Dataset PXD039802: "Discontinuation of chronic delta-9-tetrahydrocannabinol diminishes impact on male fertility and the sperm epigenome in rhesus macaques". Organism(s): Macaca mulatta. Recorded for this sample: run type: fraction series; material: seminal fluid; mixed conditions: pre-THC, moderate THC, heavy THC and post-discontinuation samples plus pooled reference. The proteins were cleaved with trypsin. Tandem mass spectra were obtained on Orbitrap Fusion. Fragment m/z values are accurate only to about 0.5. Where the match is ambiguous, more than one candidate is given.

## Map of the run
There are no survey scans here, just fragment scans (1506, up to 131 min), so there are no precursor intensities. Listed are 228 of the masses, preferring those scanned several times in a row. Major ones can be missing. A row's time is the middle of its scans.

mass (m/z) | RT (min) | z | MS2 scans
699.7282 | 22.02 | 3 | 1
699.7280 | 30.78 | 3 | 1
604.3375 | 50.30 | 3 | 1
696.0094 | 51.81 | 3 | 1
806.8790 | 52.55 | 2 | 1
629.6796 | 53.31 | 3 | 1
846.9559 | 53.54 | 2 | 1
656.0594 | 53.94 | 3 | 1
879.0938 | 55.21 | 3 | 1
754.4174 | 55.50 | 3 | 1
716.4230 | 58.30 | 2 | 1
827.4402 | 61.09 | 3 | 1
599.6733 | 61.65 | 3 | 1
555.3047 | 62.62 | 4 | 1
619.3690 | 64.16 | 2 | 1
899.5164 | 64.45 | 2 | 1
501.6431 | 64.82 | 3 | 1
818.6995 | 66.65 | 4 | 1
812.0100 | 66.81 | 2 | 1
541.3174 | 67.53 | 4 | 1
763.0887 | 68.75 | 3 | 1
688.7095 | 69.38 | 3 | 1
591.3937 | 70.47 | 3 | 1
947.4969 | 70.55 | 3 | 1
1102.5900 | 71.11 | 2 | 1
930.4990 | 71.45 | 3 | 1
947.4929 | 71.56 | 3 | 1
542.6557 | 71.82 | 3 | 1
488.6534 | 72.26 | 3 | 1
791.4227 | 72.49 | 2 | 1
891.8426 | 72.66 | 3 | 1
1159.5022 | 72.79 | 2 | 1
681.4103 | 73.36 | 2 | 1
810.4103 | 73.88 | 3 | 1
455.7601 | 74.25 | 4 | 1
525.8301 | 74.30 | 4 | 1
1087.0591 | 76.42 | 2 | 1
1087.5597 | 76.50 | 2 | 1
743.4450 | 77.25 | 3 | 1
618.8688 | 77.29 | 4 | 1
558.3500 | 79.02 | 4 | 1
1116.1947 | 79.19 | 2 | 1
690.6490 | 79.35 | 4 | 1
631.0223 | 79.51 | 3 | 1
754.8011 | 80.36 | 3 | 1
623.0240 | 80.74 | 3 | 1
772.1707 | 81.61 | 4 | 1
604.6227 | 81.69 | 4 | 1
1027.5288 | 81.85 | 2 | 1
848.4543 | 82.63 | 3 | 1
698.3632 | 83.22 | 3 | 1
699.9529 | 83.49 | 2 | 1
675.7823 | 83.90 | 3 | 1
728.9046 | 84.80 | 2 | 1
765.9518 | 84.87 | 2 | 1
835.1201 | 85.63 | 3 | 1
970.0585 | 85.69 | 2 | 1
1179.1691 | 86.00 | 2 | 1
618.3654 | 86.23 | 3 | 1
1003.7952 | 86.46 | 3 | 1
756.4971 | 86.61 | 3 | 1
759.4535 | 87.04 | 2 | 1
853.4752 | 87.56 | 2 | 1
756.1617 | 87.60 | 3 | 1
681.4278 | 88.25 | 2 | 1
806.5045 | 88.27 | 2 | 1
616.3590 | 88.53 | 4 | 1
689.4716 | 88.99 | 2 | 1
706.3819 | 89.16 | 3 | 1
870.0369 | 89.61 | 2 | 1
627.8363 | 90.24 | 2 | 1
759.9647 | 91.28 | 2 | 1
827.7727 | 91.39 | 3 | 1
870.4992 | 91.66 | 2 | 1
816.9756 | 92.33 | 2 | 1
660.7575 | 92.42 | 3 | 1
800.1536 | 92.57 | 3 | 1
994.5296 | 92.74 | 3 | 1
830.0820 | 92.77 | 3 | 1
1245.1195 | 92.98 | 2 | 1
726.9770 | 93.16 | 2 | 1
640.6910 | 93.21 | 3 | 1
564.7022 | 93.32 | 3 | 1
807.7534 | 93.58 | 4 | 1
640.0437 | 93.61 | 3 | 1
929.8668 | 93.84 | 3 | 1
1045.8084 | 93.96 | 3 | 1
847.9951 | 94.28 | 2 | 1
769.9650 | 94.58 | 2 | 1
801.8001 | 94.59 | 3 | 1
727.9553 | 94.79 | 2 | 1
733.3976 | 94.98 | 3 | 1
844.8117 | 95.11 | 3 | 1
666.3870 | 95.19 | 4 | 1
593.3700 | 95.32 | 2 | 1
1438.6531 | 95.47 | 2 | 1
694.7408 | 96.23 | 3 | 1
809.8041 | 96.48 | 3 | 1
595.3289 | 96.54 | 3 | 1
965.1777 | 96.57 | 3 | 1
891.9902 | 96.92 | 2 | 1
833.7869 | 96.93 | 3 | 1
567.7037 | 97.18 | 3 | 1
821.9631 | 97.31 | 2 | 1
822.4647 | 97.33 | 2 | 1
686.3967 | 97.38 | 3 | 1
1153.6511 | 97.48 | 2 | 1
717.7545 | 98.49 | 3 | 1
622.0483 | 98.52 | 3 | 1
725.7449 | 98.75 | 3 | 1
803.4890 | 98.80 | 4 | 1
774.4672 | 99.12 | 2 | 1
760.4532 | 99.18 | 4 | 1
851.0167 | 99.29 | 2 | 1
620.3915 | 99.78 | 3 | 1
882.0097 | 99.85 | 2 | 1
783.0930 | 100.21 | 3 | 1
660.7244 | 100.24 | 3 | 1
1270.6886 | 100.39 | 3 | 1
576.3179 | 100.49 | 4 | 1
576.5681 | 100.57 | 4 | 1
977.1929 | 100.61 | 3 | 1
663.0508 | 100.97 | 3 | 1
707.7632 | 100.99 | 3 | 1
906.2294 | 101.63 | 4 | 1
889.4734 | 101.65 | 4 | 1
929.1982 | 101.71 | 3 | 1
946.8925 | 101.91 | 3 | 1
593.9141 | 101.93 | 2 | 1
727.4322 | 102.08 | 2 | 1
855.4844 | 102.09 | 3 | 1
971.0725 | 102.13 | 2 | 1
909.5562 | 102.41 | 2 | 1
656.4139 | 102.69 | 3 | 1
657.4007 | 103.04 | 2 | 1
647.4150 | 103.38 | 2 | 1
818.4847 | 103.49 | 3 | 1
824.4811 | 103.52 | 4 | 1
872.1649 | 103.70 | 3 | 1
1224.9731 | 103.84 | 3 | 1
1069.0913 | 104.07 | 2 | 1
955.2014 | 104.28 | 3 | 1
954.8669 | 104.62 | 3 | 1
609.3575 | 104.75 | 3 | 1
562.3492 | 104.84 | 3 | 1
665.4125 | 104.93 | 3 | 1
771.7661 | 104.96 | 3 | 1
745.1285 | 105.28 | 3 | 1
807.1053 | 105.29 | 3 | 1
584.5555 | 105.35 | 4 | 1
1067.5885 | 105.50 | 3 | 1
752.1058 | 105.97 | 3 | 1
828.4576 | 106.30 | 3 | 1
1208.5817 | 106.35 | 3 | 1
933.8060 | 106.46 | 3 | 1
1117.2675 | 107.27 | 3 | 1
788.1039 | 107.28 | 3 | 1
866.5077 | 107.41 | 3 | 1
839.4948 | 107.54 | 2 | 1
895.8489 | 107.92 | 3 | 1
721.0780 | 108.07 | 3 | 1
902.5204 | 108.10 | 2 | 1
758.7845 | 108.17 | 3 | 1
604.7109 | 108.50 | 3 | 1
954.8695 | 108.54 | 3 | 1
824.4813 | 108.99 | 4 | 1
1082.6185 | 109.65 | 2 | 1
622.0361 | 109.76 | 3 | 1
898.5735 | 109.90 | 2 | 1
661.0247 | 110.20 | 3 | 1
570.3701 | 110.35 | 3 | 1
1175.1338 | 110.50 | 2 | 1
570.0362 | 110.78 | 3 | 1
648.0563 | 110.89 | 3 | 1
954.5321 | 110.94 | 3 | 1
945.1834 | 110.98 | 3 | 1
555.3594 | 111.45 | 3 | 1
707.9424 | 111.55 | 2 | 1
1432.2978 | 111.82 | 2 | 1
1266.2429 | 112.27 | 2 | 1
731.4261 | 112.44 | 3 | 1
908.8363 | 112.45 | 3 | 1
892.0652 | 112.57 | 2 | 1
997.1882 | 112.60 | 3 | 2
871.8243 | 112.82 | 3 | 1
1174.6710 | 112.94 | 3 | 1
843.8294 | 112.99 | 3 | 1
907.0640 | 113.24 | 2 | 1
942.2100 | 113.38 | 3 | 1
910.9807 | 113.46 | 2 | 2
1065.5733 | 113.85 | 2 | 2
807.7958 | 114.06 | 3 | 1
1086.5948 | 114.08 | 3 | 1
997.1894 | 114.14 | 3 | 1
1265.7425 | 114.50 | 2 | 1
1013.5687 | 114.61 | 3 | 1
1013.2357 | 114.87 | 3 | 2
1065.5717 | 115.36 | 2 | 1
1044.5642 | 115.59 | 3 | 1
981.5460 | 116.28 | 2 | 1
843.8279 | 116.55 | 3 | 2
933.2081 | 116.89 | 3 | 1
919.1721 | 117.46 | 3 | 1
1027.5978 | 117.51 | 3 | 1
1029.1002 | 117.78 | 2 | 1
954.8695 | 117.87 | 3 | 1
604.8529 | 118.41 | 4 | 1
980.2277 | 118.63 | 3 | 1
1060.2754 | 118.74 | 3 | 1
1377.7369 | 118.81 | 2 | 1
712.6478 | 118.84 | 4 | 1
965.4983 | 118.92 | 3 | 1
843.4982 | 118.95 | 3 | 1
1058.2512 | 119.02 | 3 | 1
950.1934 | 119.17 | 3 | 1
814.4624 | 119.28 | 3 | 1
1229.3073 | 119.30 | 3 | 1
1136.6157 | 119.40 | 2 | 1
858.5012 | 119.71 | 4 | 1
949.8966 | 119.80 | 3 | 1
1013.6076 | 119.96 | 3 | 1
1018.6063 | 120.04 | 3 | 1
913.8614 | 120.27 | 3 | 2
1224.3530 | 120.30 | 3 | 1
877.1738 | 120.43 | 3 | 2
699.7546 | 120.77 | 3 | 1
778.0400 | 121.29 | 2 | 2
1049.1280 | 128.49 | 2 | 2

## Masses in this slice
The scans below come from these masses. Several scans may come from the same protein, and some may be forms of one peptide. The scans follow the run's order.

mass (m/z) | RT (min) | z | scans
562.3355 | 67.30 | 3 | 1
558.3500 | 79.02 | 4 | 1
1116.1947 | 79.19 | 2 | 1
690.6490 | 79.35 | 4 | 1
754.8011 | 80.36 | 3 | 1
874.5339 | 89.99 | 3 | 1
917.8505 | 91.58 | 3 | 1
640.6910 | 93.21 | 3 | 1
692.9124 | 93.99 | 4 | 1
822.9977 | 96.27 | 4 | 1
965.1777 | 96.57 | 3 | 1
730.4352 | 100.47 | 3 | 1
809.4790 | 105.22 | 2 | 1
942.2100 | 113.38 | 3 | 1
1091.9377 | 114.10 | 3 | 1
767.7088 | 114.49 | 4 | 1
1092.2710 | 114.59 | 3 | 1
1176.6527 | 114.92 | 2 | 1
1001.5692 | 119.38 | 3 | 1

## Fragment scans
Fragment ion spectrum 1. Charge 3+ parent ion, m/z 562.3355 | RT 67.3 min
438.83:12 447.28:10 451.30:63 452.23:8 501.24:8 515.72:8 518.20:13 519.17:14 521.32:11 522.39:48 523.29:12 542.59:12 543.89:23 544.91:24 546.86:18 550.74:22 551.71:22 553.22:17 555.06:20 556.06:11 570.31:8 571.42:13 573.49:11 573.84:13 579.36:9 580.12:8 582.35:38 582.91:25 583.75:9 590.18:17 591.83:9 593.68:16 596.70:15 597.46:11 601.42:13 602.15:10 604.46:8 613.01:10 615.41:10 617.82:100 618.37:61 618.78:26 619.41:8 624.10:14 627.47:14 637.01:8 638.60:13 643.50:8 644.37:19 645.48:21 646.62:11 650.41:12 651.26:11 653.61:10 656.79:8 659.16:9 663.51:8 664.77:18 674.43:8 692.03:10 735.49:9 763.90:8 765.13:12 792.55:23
Match: [TMTpro]-QVLFDQQAK[TMTpro] (confidence 95%)
Protein: Lactotransferrin (LTF, F7BYZ5)
Fragment assignments: 451.30: y1 | 522.39: y2 | 650.41: y3 | 447.28: y5(2+) | 645.48: b3 | 792.55: b4 | 582.35: b7(2+) | 617.82: b8(2+) | 452.23: y1 isotope | 523.29: y2 isotope | 646.62: b3 isotope

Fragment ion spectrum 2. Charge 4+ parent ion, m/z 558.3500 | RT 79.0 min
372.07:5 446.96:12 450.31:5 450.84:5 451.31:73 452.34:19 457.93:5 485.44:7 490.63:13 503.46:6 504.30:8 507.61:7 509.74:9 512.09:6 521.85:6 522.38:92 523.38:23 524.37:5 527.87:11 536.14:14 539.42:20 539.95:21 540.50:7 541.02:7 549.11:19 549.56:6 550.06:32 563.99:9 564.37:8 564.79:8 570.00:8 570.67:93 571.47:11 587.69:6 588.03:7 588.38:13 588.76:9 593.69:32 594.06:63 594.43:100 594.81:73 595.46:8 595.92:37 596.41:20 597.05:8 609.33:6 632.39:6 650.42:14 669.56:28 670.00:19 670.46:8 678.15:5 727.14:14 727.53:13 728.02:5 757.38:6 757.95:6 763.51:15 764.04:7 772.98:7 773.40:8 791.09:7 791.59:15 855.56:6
Relative to scan 1, this peptide measures about 545.39 Da heavier. Shared peaks include scan 1's y1, y2 and y3.
Match: [TMTpro]-LK[TMTpro]QVLFDQQAK[TMTpro] (confidence 95%)
Protein: Lactotransferrin (LTF, F7BYZ5)
Fragment assignments: 451.31: y1 | 522.38: y2 | 650.42: y3 | 539.42: b4(2+) | 669.56: b6(2+) | 727.14: b7(2+) | 791.09: b8(2+) | 452.34: y1 isotope | 523.38: y2 isotope

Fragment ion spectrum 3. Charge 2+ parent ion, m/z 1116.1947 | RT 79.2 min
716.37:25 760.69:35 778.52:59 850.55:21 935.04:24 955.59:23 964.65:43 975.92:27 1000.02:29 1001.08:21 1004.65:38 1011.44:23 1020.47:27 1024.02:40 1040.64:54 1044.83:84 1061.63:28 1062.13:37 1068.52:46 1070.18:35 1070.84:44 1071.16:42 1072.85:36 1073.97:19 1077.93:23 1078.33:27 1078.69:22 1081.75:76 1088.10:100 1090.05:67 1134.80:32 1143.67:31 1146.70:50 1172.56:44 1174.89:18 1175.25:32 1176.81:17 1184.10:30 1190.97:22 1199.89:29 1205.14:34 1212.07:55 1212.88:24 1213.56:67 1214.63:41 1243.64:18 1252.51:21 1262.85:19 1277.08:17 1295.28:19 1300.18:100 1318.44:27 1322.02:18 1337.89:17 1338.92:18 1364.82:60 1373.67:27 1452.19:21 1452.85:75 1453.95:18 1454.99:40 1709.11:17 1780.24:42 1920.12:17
Match: [TMTpro]-LK[TMTpro]QVLFDQQAK[TMTpro] via the M+1 peak (confidence 85%)
Protein: Lactotransferrin (LTF, F7BYZ5)
Fragment assignments: 778.52: y4 | 1040.64: y6 | 850.55: b2 | 1077.93: b4 | 1190.97: b5 | 1337.89: b6 | 1452.85: b7 | 1709.11: b9 | 1780.24: b10 | 1338.92: b6 isotope | 1453.95: b7 isotope

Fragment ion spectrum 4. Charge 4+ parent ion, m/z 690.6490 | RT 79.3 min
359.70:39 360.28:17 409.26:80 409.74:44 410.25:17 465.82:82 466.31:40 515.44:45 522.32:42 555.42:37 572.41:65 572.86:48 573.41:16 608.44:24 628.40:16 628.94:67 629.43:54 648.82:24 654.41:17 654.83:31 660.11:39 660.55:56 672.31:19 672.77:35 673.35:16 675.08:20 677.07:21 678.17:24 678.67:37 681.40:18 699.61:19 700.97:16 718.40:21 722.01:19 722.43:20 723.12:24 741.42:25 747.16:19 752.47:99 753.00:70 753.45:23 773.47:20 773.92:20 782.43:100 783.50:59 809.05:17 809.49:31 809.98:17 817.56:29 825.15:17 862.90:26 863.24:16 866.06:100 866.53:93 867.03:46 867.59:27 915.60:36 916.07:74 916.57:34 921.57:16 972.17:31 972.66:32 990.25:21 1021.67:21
Match: [TMTpro]-HLYVLVNLC[Carbamidomethyl]EK[TMTpro]PYPLHR (confidence 99%)
Protein: Legumain (LGMN, G7MZ11)
Fragment assignments: 522.32: y4 | 782.43: y6 | 672.77: y8(2+) | 752.47: y9(2+) | 809.05: y10(2+) | 866.06: y11(2+) | 915.60: y12(2+) | 972.17: y13(2+) | 1021.67: y14(2+) | 555.42: b2 | 718.40: b3 | 359.70: b3(2+) | 817.56: b4 | 409.26: b4(2+) | 465.82: b5(2+) | 515.44: b6(2+) | 572.41: b7(2+) | 628.94: b8(2+) | 773.47: b10(2+) or y16(3+) | 783.50: y6 isotope

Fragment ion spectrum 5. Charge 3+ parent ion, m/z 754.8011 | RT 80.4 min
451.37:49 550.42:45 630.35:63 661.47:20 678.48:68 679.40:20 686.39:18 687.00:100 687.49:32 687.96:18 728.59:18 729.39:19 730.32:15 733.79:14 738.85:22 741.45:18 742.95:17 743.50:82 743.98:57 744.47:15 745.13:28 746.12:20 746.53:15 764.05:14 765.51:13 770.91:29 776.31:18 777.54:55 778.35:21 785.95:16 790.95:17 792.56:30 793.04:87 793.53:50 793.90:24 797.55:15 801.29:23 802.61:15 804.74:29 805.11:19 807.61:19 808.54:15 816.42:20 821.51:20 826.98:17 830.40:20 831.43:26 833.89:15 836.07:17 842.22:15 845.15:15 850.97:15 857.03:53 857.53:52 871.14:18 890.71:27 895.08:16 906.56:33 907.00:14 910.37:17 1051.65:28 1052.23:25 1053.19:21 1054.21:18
Match: [TMTpro]-K[TMTpro]C[Carbamidomethyl]AYQILVQVK[TMTpro] (confidence 99%)
Protein: Serine/threonine-protein phosphatase (PPP5C, F6Z8L2)
Fragment assignments: 451.37: y1 | 550.42: y2 | 678.48: y3 | 777.54: y4 | 890.71: y5 | 630.35: b5(2+) | 687.00: b6(2+) | 743.50: b7(2+) | 793.04: b8(2+) | 857.03: b9(2+) | 906.56: b10(2+) | 661.47: y3-NH3 | 679.40: y3 isotope | 778.35: y4 isotope

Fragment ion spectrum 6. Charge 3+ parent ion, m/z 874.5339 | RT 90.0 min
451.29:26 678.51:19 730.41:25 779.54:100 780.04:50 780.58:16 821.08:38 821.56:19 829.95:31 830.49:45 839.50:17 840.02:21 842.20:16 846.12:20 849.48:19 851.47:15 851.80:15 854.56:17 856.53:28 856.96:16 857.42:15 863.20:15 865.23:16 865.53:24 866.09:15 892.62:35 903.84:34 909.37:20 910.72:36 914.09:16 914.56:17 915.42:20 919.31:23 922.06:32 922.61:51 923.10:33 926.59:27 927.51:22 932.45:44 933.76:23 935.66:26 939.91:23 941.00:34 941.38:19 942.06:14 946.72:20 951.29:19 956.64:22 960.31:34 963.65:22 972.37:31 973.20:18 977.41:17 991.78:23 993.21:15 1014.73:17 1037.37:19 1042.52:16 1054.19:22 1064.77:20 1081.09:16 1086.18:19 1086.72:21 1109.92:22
Match: [TMTpro]-K[TMTpro]YLGPQYVTAITNLK[TMTpro] (confidence 99%)
Protein: Lactotransferrin (LTF, F7BYZ5)
Fragment assignments: 451.29: y1 | 678.51: y3 | 779.54: y4 | 892.62: y5 | 963.65: y6 | 1064.77: y7 | 829.95: b9(2+) | 865.53: b10(2+) | 922.06: b11(2+) | 972.37: b12(2+) | 1086.18: b14(2+)

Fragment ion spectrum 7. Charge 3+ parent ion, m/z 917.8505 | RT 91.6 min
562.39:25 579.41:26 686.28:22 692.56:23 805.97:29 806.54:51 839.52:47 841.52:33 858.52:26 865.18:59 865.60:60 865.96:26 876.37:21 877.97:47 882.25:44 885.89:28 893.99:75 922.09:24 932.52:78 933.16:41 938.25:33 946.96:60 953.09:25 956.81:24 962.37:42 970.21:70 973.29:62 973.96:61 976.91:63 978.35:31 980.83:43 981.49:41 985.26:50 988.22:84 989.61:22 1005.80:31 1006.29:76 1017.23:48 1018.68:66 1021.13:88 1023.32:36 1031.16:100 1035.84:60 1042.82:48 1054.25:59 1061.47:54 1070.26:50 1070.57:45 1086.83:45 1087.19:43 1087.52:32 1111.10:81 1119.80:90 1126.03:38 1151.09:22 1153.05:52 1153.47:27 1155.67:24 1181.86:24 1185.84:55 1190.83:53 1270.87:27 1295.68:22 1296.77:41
Match: [TMTpro]-K[TMTpro]C[Carbamidomethyl]SSSPLLEAC[Carbamidomethyl]AFLQK[TMTpro] (confidence 90%)
Protein: Lactotransferrin (LTF, F7BYZ5)
Fragment assignments: 579.41: y2 | 839.52: y4 | 1070.57: y6 | 1270.87: y8 | 805.97: b9(2+) | 1087.19: b14(2+) | 1151.09: b15(2+) | 562.39: y2-NH3 | 692.56: y3 or y9(2+)

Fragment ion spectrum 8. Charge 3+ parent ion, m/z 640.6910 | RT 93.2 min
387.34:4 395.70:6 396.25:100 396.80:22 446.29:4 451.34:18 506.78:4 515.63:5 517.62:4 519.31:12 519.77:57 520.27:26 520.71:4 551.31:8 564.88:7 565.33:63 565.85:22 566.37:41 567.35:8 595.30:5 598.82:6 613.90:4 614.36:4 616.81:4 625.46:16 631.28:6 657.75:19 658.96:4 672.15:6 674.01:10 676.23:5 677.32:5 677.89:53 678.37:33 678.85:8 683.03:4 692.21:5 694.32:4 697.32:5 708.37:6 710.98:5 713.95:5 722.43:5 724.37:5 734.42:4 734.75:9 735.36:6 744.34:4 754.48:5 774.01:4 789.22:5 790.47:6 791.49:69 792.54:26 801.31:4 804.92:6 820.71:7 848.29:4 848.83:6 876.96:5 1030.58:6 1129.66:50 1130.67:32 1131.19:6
Match: [TMTpro]-FFLASC[Carbamidomethyl]VPGADK[TMTpro] (confidence 99%)
Protein: Lactotransferrin (LTF, F7BYZ5)
Fragment assignments: 451.34: y1 | 566.37: y2 | 791.49: y5 | 396.25: y5(2+) | 734.75: y11(2+) | 1030.58: b6 | 1129.66: b7 | 565.33: b7(2+) | 613.90: b8(2+) | 677.89: b10(2+) | 567.35: y2 isotope | 792.54: y5 isotope | 1130.67: b7 isotope

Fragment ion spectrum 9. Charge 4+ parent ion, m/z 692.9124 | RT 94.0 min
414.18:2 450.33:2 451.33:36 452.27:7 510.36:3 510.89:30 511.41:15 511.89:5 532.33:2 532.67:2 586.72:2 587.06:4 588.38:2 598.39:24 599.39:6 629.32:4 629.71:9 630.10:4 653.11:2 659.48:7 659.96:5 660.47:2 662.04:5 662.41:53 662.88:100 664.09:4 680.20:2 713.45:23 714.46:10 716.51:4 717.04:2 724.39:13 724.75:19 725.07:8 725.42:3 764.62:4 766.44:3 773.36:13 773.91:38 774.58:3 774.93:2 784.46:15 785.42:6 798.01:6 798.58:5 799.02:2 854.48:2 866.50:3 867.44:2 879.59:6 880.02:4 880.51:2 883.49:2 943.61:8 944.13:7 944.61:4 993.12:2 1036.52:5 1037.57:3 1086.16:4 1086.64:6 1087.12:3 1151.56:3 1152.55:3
Match: [TMTpro]-LGIK[TMTpro]PSINYYQVADFK[TMTpro] (confidence 99%)
Protein: Ribonuclease T2 (RNASET2, F7ASF6)
Fragment assignments: 451.33: y1 | 598.39: y2 | 713.45: y3 | 784.46: y4 | 883.49: y5 | 588.38: b3 | 510.89: b4(2+) | 716.51: b8(2+) | 798.01: b9(2+) | 879.59: b10(2+) | 943.61: b11(2+) | 1086.16: b14(2+) | 766.44: y4-H2O | 773.91: y10-H2O(2+) | 452.27: y1 isotope | 599.39: y2 isotope | 714.46: y3 isotope | 785.42: y4 isotope

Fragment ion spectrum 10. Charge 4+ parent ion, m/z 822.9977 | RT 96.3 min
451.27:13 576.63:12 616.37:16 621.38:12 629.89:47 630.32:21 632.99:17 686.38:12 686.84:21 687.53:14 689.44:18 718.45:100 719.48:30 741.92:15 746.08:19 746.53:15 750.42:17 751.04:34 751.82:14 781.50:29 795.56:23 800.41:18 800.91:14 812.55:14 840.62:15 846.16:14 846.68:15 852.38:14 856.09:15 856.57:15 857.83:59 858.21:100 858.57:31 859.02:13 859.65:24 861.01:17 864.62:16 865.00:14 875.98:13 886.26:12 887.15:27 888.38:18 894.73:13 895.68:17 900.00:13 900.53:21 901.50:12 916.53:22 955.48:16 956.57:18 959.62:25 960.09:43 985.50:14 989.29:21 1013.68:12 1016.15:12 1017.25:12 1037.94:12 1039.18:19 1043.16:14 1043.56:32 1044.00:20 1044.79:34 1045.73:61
Match: [TMTpro]-AIGISNFNHLQVEAILNK[TMTpro]PGLK[TMTpro] (confidence 99%)
Protein: aldose reductase (EGK_14153, A0A8J8XER5)
Fragment assignments: 451.27: y1 | 621.38: y3 | 718.45: y4 | 895.68: y11(2+) | 960.09: y12(2+) | 1016.15: y13(2+) | 746.53: b5 | 629.89: b9(2+) | 750.42: b11(2+) | 864.62: b13(2+) | 900.00: b14(2+) | 956.57: b15(2+) | 858.21: b18(3+) | 719.48: y4 isotope

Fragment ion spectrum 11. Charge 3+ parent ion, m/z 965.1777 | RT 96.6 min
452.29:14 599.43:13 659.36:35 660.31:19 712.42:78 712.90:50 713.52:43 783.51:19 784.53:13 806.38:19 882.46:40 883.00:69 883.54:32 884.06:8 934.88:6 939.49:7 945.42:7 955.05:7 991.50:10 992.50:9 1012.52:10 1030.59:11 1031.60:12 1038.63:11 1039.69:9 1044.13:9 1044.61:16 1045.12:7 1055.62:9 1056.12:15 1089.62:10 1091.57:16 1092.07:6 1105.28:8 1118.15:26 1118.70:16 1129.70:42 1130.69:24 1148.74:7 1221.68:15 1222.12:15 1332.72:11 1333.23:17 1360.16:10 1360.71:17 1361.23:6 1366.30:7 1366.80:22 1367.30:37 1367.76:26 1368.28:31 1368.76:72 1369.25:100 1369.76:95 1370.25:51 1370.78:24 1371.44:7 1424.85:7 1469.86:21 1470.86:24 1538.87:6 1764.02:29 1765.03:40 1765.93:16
Relative to scan 8, this peptide measures about 973.46 Da heavier. Recurring here: that scan's b6 and b7. Shifted by that mass, divided by the ion's charge: scan 8's y1 to 1424.85 (y9 here), y5 to 1765.03 (y13 here), y5(2+) to 883.00 (y13(2+) here), y11(2+) to 1221.68 (y19(2+) here).
Match: [TMTpro]-FFLASC[Carbamidomethyl]VPGADK[TMTpro]GQ[Deamidated]FPNLC[Carbamidomethyl]R (confidence 95%)
Protein: Lactotransferrin (LTF, F7BYZ5)
Fragment assignments: 659.36: y5 | 806.38: y6 | 1424.85: y9 | 712.90: y9(2+) | 1765.03: y13 | 883.00: y13(2+) | 1056.12: y16(2+) | 1091.57: y17(2+) | 1221.68: y19(2+) | 452.29: b1 | 599.43: b2 | 712.42: b3 | 783.51: b4 | 1030.59: b6 | 1129.70: b7 | 1469.86: b11 | 1044.61: b14(2+) | 1118.15: b15(2+) | 1360.16: b19(2+) | 1012.52: y15(2+) or b6-H2O | 660.31: y5 isotope | 1130.69: b7 isotope | 1470.86: b11 isotope | 1765.93: y13 isotope

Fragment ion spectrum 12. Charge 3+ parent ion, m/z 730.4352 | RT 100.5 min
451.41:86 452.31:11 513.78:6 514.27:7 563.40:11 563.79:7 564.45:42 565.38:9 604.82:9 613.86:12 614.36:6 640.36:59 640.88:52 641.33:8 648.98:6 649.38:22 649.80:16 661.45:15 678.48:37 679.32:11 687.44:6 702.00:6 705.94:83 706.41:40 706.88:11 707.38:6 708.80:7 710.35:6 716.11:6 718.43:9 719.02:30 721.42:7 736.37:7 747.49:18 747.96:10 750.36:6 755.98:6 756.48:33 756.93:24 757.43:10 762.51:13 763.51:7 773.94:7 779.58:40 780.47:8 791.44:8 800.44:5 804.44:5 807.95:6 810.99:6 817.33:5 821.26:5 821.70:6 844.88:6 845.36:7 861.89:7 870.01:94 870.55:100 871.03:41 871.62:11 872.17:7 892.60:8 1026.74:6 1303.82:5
Against scan 6, this peptide measures about 432.30 Da lighter. Shared peaks include that scan's y1, y3, y4 and y5. Moved by the same mass, divided by the ion's charge: scan 6's b9(2+) to 613.86 (b8(2+) here), b10(2+) to 649.38 (b9(2+) here), b11(2+) to 705.94 (b10(2+) here), b12(2+) to 756.48 (b11(2+) here), b14(2+) to 870.01 (b13(2+) here).
Match: [TMTpro]-YLGPQYVTAITNLK[TMTpro] (confidence 99%)
Protein: Lactotransferrin (LTF, F7BYZ5)
Fragment assignments: 451.41: y1 | 564.45: y2 | 678.48: y3 | 779.58: y4 | 892.60: y5 | 1026.74: b6 | 613.86: b8(2+) | 649.38: b9(2+) | 705.94: b10(2+) | 756.48: b11(2+) | 870.01: b13(2+) | 661.45: y3-NH3 | 762.51: y4-NH3 | 604.82: b8-H2O(2+) | 640.36: b9-H2O(2+) | 747.49: b11-H2O(2+) | 563.40: b7(2+) or b2-H2O | 452.31: y1 isotope | 565.38: y2 isotope | 679.32: y3 isotope | 763.51: y4-NH3 isotope | 780.47: y4 isotope

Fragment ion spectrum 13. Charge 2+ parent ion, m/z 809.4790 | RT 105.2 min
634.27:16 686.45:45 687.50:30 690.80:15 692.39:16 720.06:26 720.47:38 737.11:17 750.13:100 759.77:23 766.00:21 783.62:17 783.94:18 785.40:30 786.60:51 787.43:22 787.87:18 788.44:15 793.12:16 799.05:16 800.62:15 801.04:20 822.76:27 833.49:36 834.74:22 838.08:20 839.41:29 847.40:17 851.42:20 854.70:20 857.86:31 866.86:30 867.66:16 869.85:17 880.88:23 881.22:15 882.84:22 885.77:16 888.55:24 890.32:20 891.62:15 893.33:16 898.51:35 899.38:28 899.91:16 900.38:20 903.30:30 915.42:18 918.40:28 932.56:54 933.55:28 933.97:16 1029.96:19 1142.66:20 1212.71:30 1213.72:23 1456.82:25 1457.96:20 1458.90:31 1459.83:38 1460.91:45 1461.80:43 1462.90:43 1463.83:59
Match: [TMTpro]-TAGWIVPIGMLR (confidence 99%)
Protein: Lactotransferrin (LTF, F7BYZ5)
Fragment assignments: 686.45: y6 | 785.40: y7 | 898.51: y8 | 1212.71: y11 | 720.47: b4 | 833.49: b5 | 932.56: b6 | 1142.66: b8 | 692.39: a4 | 800.62: precursor-H2O(2+) | 933.55: b6 isotope | 1213.72: y11 isotope

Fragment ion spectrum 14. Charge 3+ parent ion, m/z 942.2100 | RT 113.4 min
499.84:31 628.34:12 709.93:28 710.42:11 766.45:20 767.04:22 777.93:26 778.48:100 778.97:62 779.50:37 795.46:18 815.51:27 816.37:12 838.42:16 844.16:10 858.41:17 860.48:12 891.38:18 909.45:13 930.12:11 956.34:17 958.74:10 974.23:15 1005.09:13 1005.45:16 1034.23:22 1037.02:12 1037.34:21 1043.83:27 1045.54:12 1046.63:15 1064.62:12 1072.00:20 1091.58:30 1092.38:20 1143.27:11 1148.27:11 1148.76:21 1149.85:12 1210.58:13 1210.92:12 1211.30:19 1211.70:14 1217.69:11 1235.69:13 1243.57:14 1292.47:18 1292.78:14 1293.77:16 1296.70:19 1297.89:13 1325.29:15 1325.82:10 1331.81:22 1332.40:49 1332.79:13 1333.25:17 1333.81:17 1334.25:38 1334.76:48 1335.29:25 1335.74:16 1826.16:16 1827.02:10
Match: [TMTpro]-VPLRIDSGLYLGSGYLTAIQNLR via the M+1 peak (confidence 99%)
Protein: Lactotransferrin (LTF, F7BYZ5)
Fragment assignments: 815.51: y7 | 1091.58: y9 | 1148.76: y10 | 1235.69: y11 | 1292.78: y12 | 1826.16: y17 | 1210.58: y22(2+) | 499.84: b6(2+) | 628.34: b9(2+) | 709.93: b10(2+) | 766.45: b11(2+) | 795.46: b12(2+) | 838.42: b13(2+) | 1005.45: b16(2+) | 1211.70: b20(2+) | 1325.29: b22(2+) | 1046.63: b17-H2O(2+) | 816.37: y7 isotope | 1149.85: y10 isotope | 1827.02: y17 isotope

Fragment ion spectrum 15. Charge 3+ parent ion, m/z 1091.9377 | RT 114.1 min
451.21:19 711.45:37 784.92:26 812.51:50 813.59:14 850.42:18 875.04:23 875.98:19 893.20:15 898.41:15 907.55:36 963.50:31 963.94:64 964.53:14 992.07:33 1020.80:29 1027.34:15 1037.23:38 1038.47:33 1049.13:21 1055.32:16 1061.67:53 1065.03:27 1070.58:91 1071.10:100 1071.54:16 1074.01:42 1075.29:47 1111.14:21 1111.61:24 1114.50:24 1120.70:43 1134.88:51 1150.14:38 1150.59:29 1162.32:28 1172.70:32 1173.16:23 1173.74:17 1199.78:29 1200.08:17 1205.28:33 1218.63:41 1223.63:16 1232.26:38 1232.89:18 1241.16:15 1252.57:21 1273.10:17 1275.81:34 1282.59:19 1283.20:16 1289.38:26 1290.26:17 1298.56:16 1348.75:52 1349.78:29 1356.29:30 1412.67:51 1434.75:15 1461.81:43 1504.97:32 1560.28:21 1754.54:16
Match: [TMTpro]-NM[Oxidation]LDK[TMTpro]VNEMIIGGGMAYTFLK[TMTpro] (confidence 90%) / [TMTpro]-NMLDK[TMTpro]VNEM[Oxidation]IIGGGMAYTFLK[TMTpro] (confidence 5%)
The doubt is over which residue is modified.
Protein: Phosphoglycerate kinase (PGK2, F7H0D2)
Fragment assignments (first sequence): 451.21: y1 | 711.45: y3 | 812.51: y4 | 1348.75: y10 | 1461.81: y11 | 1241.16: y17(2+) | 1298.56: y18(2+) | 784.92: b8(2+) | 850.42: b9(2+) | 963.94: b11(2+) | 992.07: b12(2+) | 1020.80: b13(2+) | 1049.13: b14(2+) | 1114.50: b15(2+) | 1150.14: b16(2+) | 1282.59: b18(2+) | 1412.67: b20(2+) | 1289.38: y18-H2O(2+) | 1273.10: b18-H2O(2+) | 813.59: y4 isotope | 1349.78: y10 isotope

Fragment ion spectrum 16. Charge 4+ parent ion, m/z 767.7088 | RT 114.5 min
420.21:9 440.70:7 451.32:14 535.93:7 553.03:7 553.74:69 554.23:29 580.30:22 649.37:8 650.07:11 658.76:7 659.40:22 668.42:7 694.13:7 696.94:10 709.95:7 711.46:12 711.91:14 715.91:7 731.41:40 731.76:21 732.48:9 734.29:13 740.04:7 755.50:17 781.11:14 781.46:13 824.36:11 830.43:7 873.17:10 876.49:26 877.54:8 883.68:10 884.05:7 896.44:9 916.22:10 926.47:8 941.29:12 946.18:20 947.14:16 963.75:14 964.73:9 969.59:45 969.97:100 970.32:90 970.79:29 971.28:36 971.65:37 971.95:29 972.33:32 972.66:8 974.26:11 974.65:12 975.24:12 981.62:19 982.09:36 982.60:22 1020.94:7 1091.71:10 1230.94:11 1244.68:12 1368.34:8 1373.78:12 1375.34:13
Match: [TMTpro]-DLLDDLK[TMTpro]SELTGK[TMTpro]FEK[TMTpro] (confidence 90%)
Protein: Annexin (ANXA5, A0A1D5Q264)
Fragment assignments: 451.32: y1 | 580.30: y2 | 659.40: y6(2+) | 715.91: y7(2+) | 694.13: y10(3+) | 731.41: y11(3+) | 883.68: y15(3+) | 420.21: b1 | 876.49: b5 | 711.46: b7(2+) | 926.47: b11(2+) | 781.46: b13(3+) | 1244.68: b14(2+) | 830.43: b14(3+) | 971.65: b6-H2O | 946.18: b12-H2O(2+) | 824.36: y9(2+) or b14-H2O(3+) | 877.54: b5 isotope

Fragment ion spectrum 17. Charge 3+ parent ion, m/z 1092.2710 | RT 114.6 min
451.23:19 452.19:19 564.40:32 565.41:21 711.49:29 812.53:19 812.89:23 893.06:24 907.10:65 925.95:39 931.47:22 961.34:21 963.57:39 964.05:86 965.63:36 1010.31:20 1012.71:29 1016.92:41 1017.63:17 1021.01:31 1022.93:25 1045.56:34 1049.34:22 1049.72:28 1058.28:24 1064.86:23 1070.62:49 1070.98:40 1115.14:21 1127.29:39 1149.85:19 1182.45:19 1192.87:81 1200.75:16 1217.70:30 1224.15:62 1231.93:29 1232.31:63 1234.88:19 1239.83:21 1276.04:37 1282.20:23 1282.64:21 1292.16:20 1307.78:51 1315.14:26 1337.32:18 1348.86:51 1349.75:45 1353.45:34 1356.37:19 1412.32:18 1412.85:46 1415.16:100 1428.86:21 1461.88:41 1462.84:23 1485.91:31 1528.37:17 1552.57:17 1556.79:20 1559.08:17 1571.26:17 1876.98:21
Compared with scan 15, the neutral mass is about 1.00 Da heavier. Recurring here: that scan's b13(2+), b18(2+), b20(2+), y1, y3, y4, y10 and y11.
Match: [TMTpro]-NMLDK[TMTpro]VN[Deamidated]EM[Oxidation]IIGGGMAYTFLK[TMTpro] (confidence 55%) / [TMTpro]-NM[Oxidation]LDK[TMTpro]VN[Deamidated]EMIIGGGMAYTFLK[TMTpro] (confidence 15%) / [TMTpro]-NM[Oxidation]LDK[TMTpro]VNEMIIGGGMAYTFLK[TMTpro] via the M+1 peak (confidence 10%)
Protein: Phosphoglycerate kinase (PGK2, F7H0D2)
Fragment assignments (first sequence): 451.23: y1 | 564.40: y2 | 711.49: y3 | 812.53: y4 | 1234.88: y8 | 1348.86: y10 | 1461.88: y11 | 925.95: y14(2+) | 1428.86: y20(2+) | 964.05: b11(2+) | 1021.01: b13(2+) | 1049.72: b14(2+) | 1115.14: b15(2+) | 1232.31: b17(2+) | 1282.64: b18(2+) | 1356.37: b19(2+) | 1412.85: b20(2+) | 1217.70: y8-NH3 | 1349.75: y10 isotope | 1462.84: y11 isotope

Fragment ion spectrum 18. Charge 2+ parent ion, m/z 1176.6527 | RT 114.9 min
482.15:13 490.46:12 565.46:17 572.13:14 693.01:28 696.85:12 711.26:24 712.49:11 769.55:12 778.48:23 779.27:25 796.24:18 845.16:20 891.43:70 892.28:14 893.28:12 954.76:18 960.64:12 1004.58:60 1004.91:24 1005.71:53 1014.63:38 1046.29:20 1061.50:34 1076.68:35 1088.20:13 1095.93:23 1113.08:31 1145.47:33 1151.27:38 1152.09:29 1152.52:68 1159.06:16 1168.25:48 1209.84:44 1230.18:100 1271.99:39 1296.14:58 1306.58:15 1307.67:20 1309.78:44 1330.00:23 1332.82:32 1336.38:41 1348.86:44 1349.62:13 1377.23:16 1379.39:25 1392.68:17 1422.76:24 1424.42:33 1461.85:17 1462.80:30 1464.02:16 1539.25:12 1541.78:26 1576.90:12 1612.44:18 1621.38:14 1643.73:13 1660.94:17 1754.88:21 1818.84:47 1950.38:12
Relative to scan 15, this peptide measures about 921.50 Da lighter. Shared peaks include that scan's y3, y10 and y11.
Match: [TMTpro]-VNEMIIGGGMAYTFLK[TMTpro] (confidence 90%)
Protein: Phosphoglycerate kinase (PGK2, F7H0D2)
Fragment assignments: 711.26: y3 | 1348.86: y10 | 1461.85: y11 | 778.48: b4 | 891.43: b5 | 1004.58: b6 | 1061.50: b7 | 1306.58: b10 | 490.46: a2 | 892.28: b5 isotope

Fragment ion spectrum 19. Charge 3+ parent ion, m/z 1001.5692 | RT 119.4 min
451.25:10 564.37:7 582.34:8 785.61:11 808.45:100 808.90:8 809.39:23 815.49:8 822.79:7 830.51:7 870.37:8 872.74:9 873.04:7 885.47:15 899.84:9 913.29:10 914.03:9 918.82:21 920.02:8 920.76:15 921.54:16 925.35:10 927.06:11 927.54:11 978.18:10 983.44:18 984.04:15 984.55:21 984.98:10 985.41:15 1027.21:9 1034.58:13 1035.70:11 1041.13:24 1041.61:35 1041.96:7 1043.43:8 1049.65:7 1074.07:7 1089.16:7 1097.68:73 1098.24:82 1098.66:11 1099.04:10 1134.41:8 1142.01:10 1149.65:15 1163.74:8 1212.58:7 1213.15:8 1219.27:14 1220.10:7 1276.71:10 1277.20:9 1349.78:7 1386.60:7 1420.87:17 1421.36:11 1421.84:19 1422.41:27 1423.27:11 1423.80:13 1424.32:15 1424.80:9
Match: [TMTpro]-SWPFNLEEIK[TMTpro]DLLPEMK[TMTpro] via the M+1 peak (confidence 85%)
Protein: Ribonuclease T2 (RNASET2, F7ASF6)
Fragment assignments: 451.25: y1 | 582.34: y2 | 808.45: y4 | 921.54: y5 | 1034.58: y6 | 1149.65: y7 | 1213.15: y15(2+) | 808.90: y15(3+) | 1049.65: b6 | 1420.87: b9 | 927.06: b10(2+) | 984.55: b11(2+) | 1041.13: b12(2+) | 1097.68: b13(2+) | 564.37: y2-H2O | 1035.70: y6 isotope

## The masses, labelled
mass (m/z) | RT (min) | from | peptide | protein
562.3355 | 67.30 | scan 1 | [TMTpro]-QVLFDQQAK[TMTpro] | LTF
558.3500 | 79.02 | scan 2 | [TMTpro]-LK[TMTpro]QVLFDQQAK[TMTpro] | LTF
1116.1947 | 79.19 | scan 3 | [TMTpro]-LK[TMTpro]QVLFDQQAK[TMTpro] via the M+1 peak | LTF
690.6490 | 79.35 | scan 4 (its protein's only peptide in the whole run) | [TMTpro]-HLYVLVNLC[Carbamidomethyl]EK[TMTpro]PYPLHR | LGMN (rests on one peptide)
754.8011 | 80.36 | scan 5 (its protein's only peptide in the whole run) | [TMTpro]-K[TMTpro]C[Carbamidomethyl]AYQILVQVK[TMTpro] | PPP5C (rests on one peptide)
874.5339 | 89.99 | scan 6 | [TMTpro]-K[TMTpro]YLGPQYVTAITNLK[TMTpro] | LTF
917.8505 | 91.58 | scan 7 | [TMTpro]-K[TMTpro]C[Carbamidomethyl]SSSPLLEAC[Carbamidomethyl]AFLQK[TMTpro] | LTF
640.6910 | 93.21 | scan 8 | [TMTpro]-FFLASC[Carbamidomethyl]VPGADK[TMTpro] | LTF
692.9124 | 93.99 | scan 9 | [TMTpro]-LGIK[TMTpro]PSINYYQVADFK[TMTpro] | RNASET2
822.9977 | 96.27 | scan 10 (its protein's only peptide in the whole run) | [TMTpro]-AIGISNFNHLQVEAILNK[TMTpro]PGLK[TMTpro] | aldose reductase (A0A8J8XER5) (rests on one peptide)
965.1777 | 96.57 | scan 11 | [TMTpro]-FFLASC[Carbamidomethyl]VPGADK[TMTpro]GQ[Deamidated]FPNLC[Carbamidomethyl]R | LTF
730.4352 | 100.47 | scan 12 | [TMTpro]-YLGPQYVTAITNLK[TMTpro] | LTF
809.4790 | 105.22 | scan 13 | [TMTpro]-TAGWIVPIGMLR | LTF
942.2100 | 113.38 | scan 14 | [TMTpro]-VPLRIDSGLYLGSGYLTAIQNLR via the M+1 peak | LTF
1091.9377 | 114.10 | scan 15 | [TMTpro]-NM[Oxidation]LDK[TMTpro]VNEMIIGGGMAYTFLK[TMTpro] (site uncertain) | PGK2
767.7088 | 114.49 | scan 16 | [TMTpro]-DLLDDLK[TMTpro]SELTGK[TMTpro]FEK[TMTpro] | ANXA5
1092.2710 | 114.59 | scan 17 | [TMTpro]-NMLDK[TMTpro]VN[Deamidated]EM[Oxidation]IIGGGMAYTFLK[TMTpro] (modification uncertain) | PGK2
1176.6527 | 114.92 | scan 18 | [TMTpro]-VNEMIIGGGMAYTFLK[TMTpro] | PGK2
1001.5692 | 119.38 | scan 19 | [TMTpro]-SWPFNLEEIK[TMTpro]DLLPEMK[TMTpro] via the M+1 peak | RNASET2

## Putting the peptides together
- Scans 1, 2, 3, 6, 7, 8, 11, 12, 13 and 14: 9 peptides of Lactotransferrin (LTF, F7BYZ5). These scans cover residues 141-152, 171-190, 366-388, 665-675 and 717-747 of its 747 residues.
- Scans 9 and 19: 2 peptides of Ribonuclease T2 (RNASET2, F7ASF6). These scans cover residues 78-94 and 154-169 of its 256 residues.
- Scans 15, 17 and 18: 2 peptides of Phosphoglycerate kinase (PGK2, F7H0D2). These scans cover residues 206-226 of its 377 residues.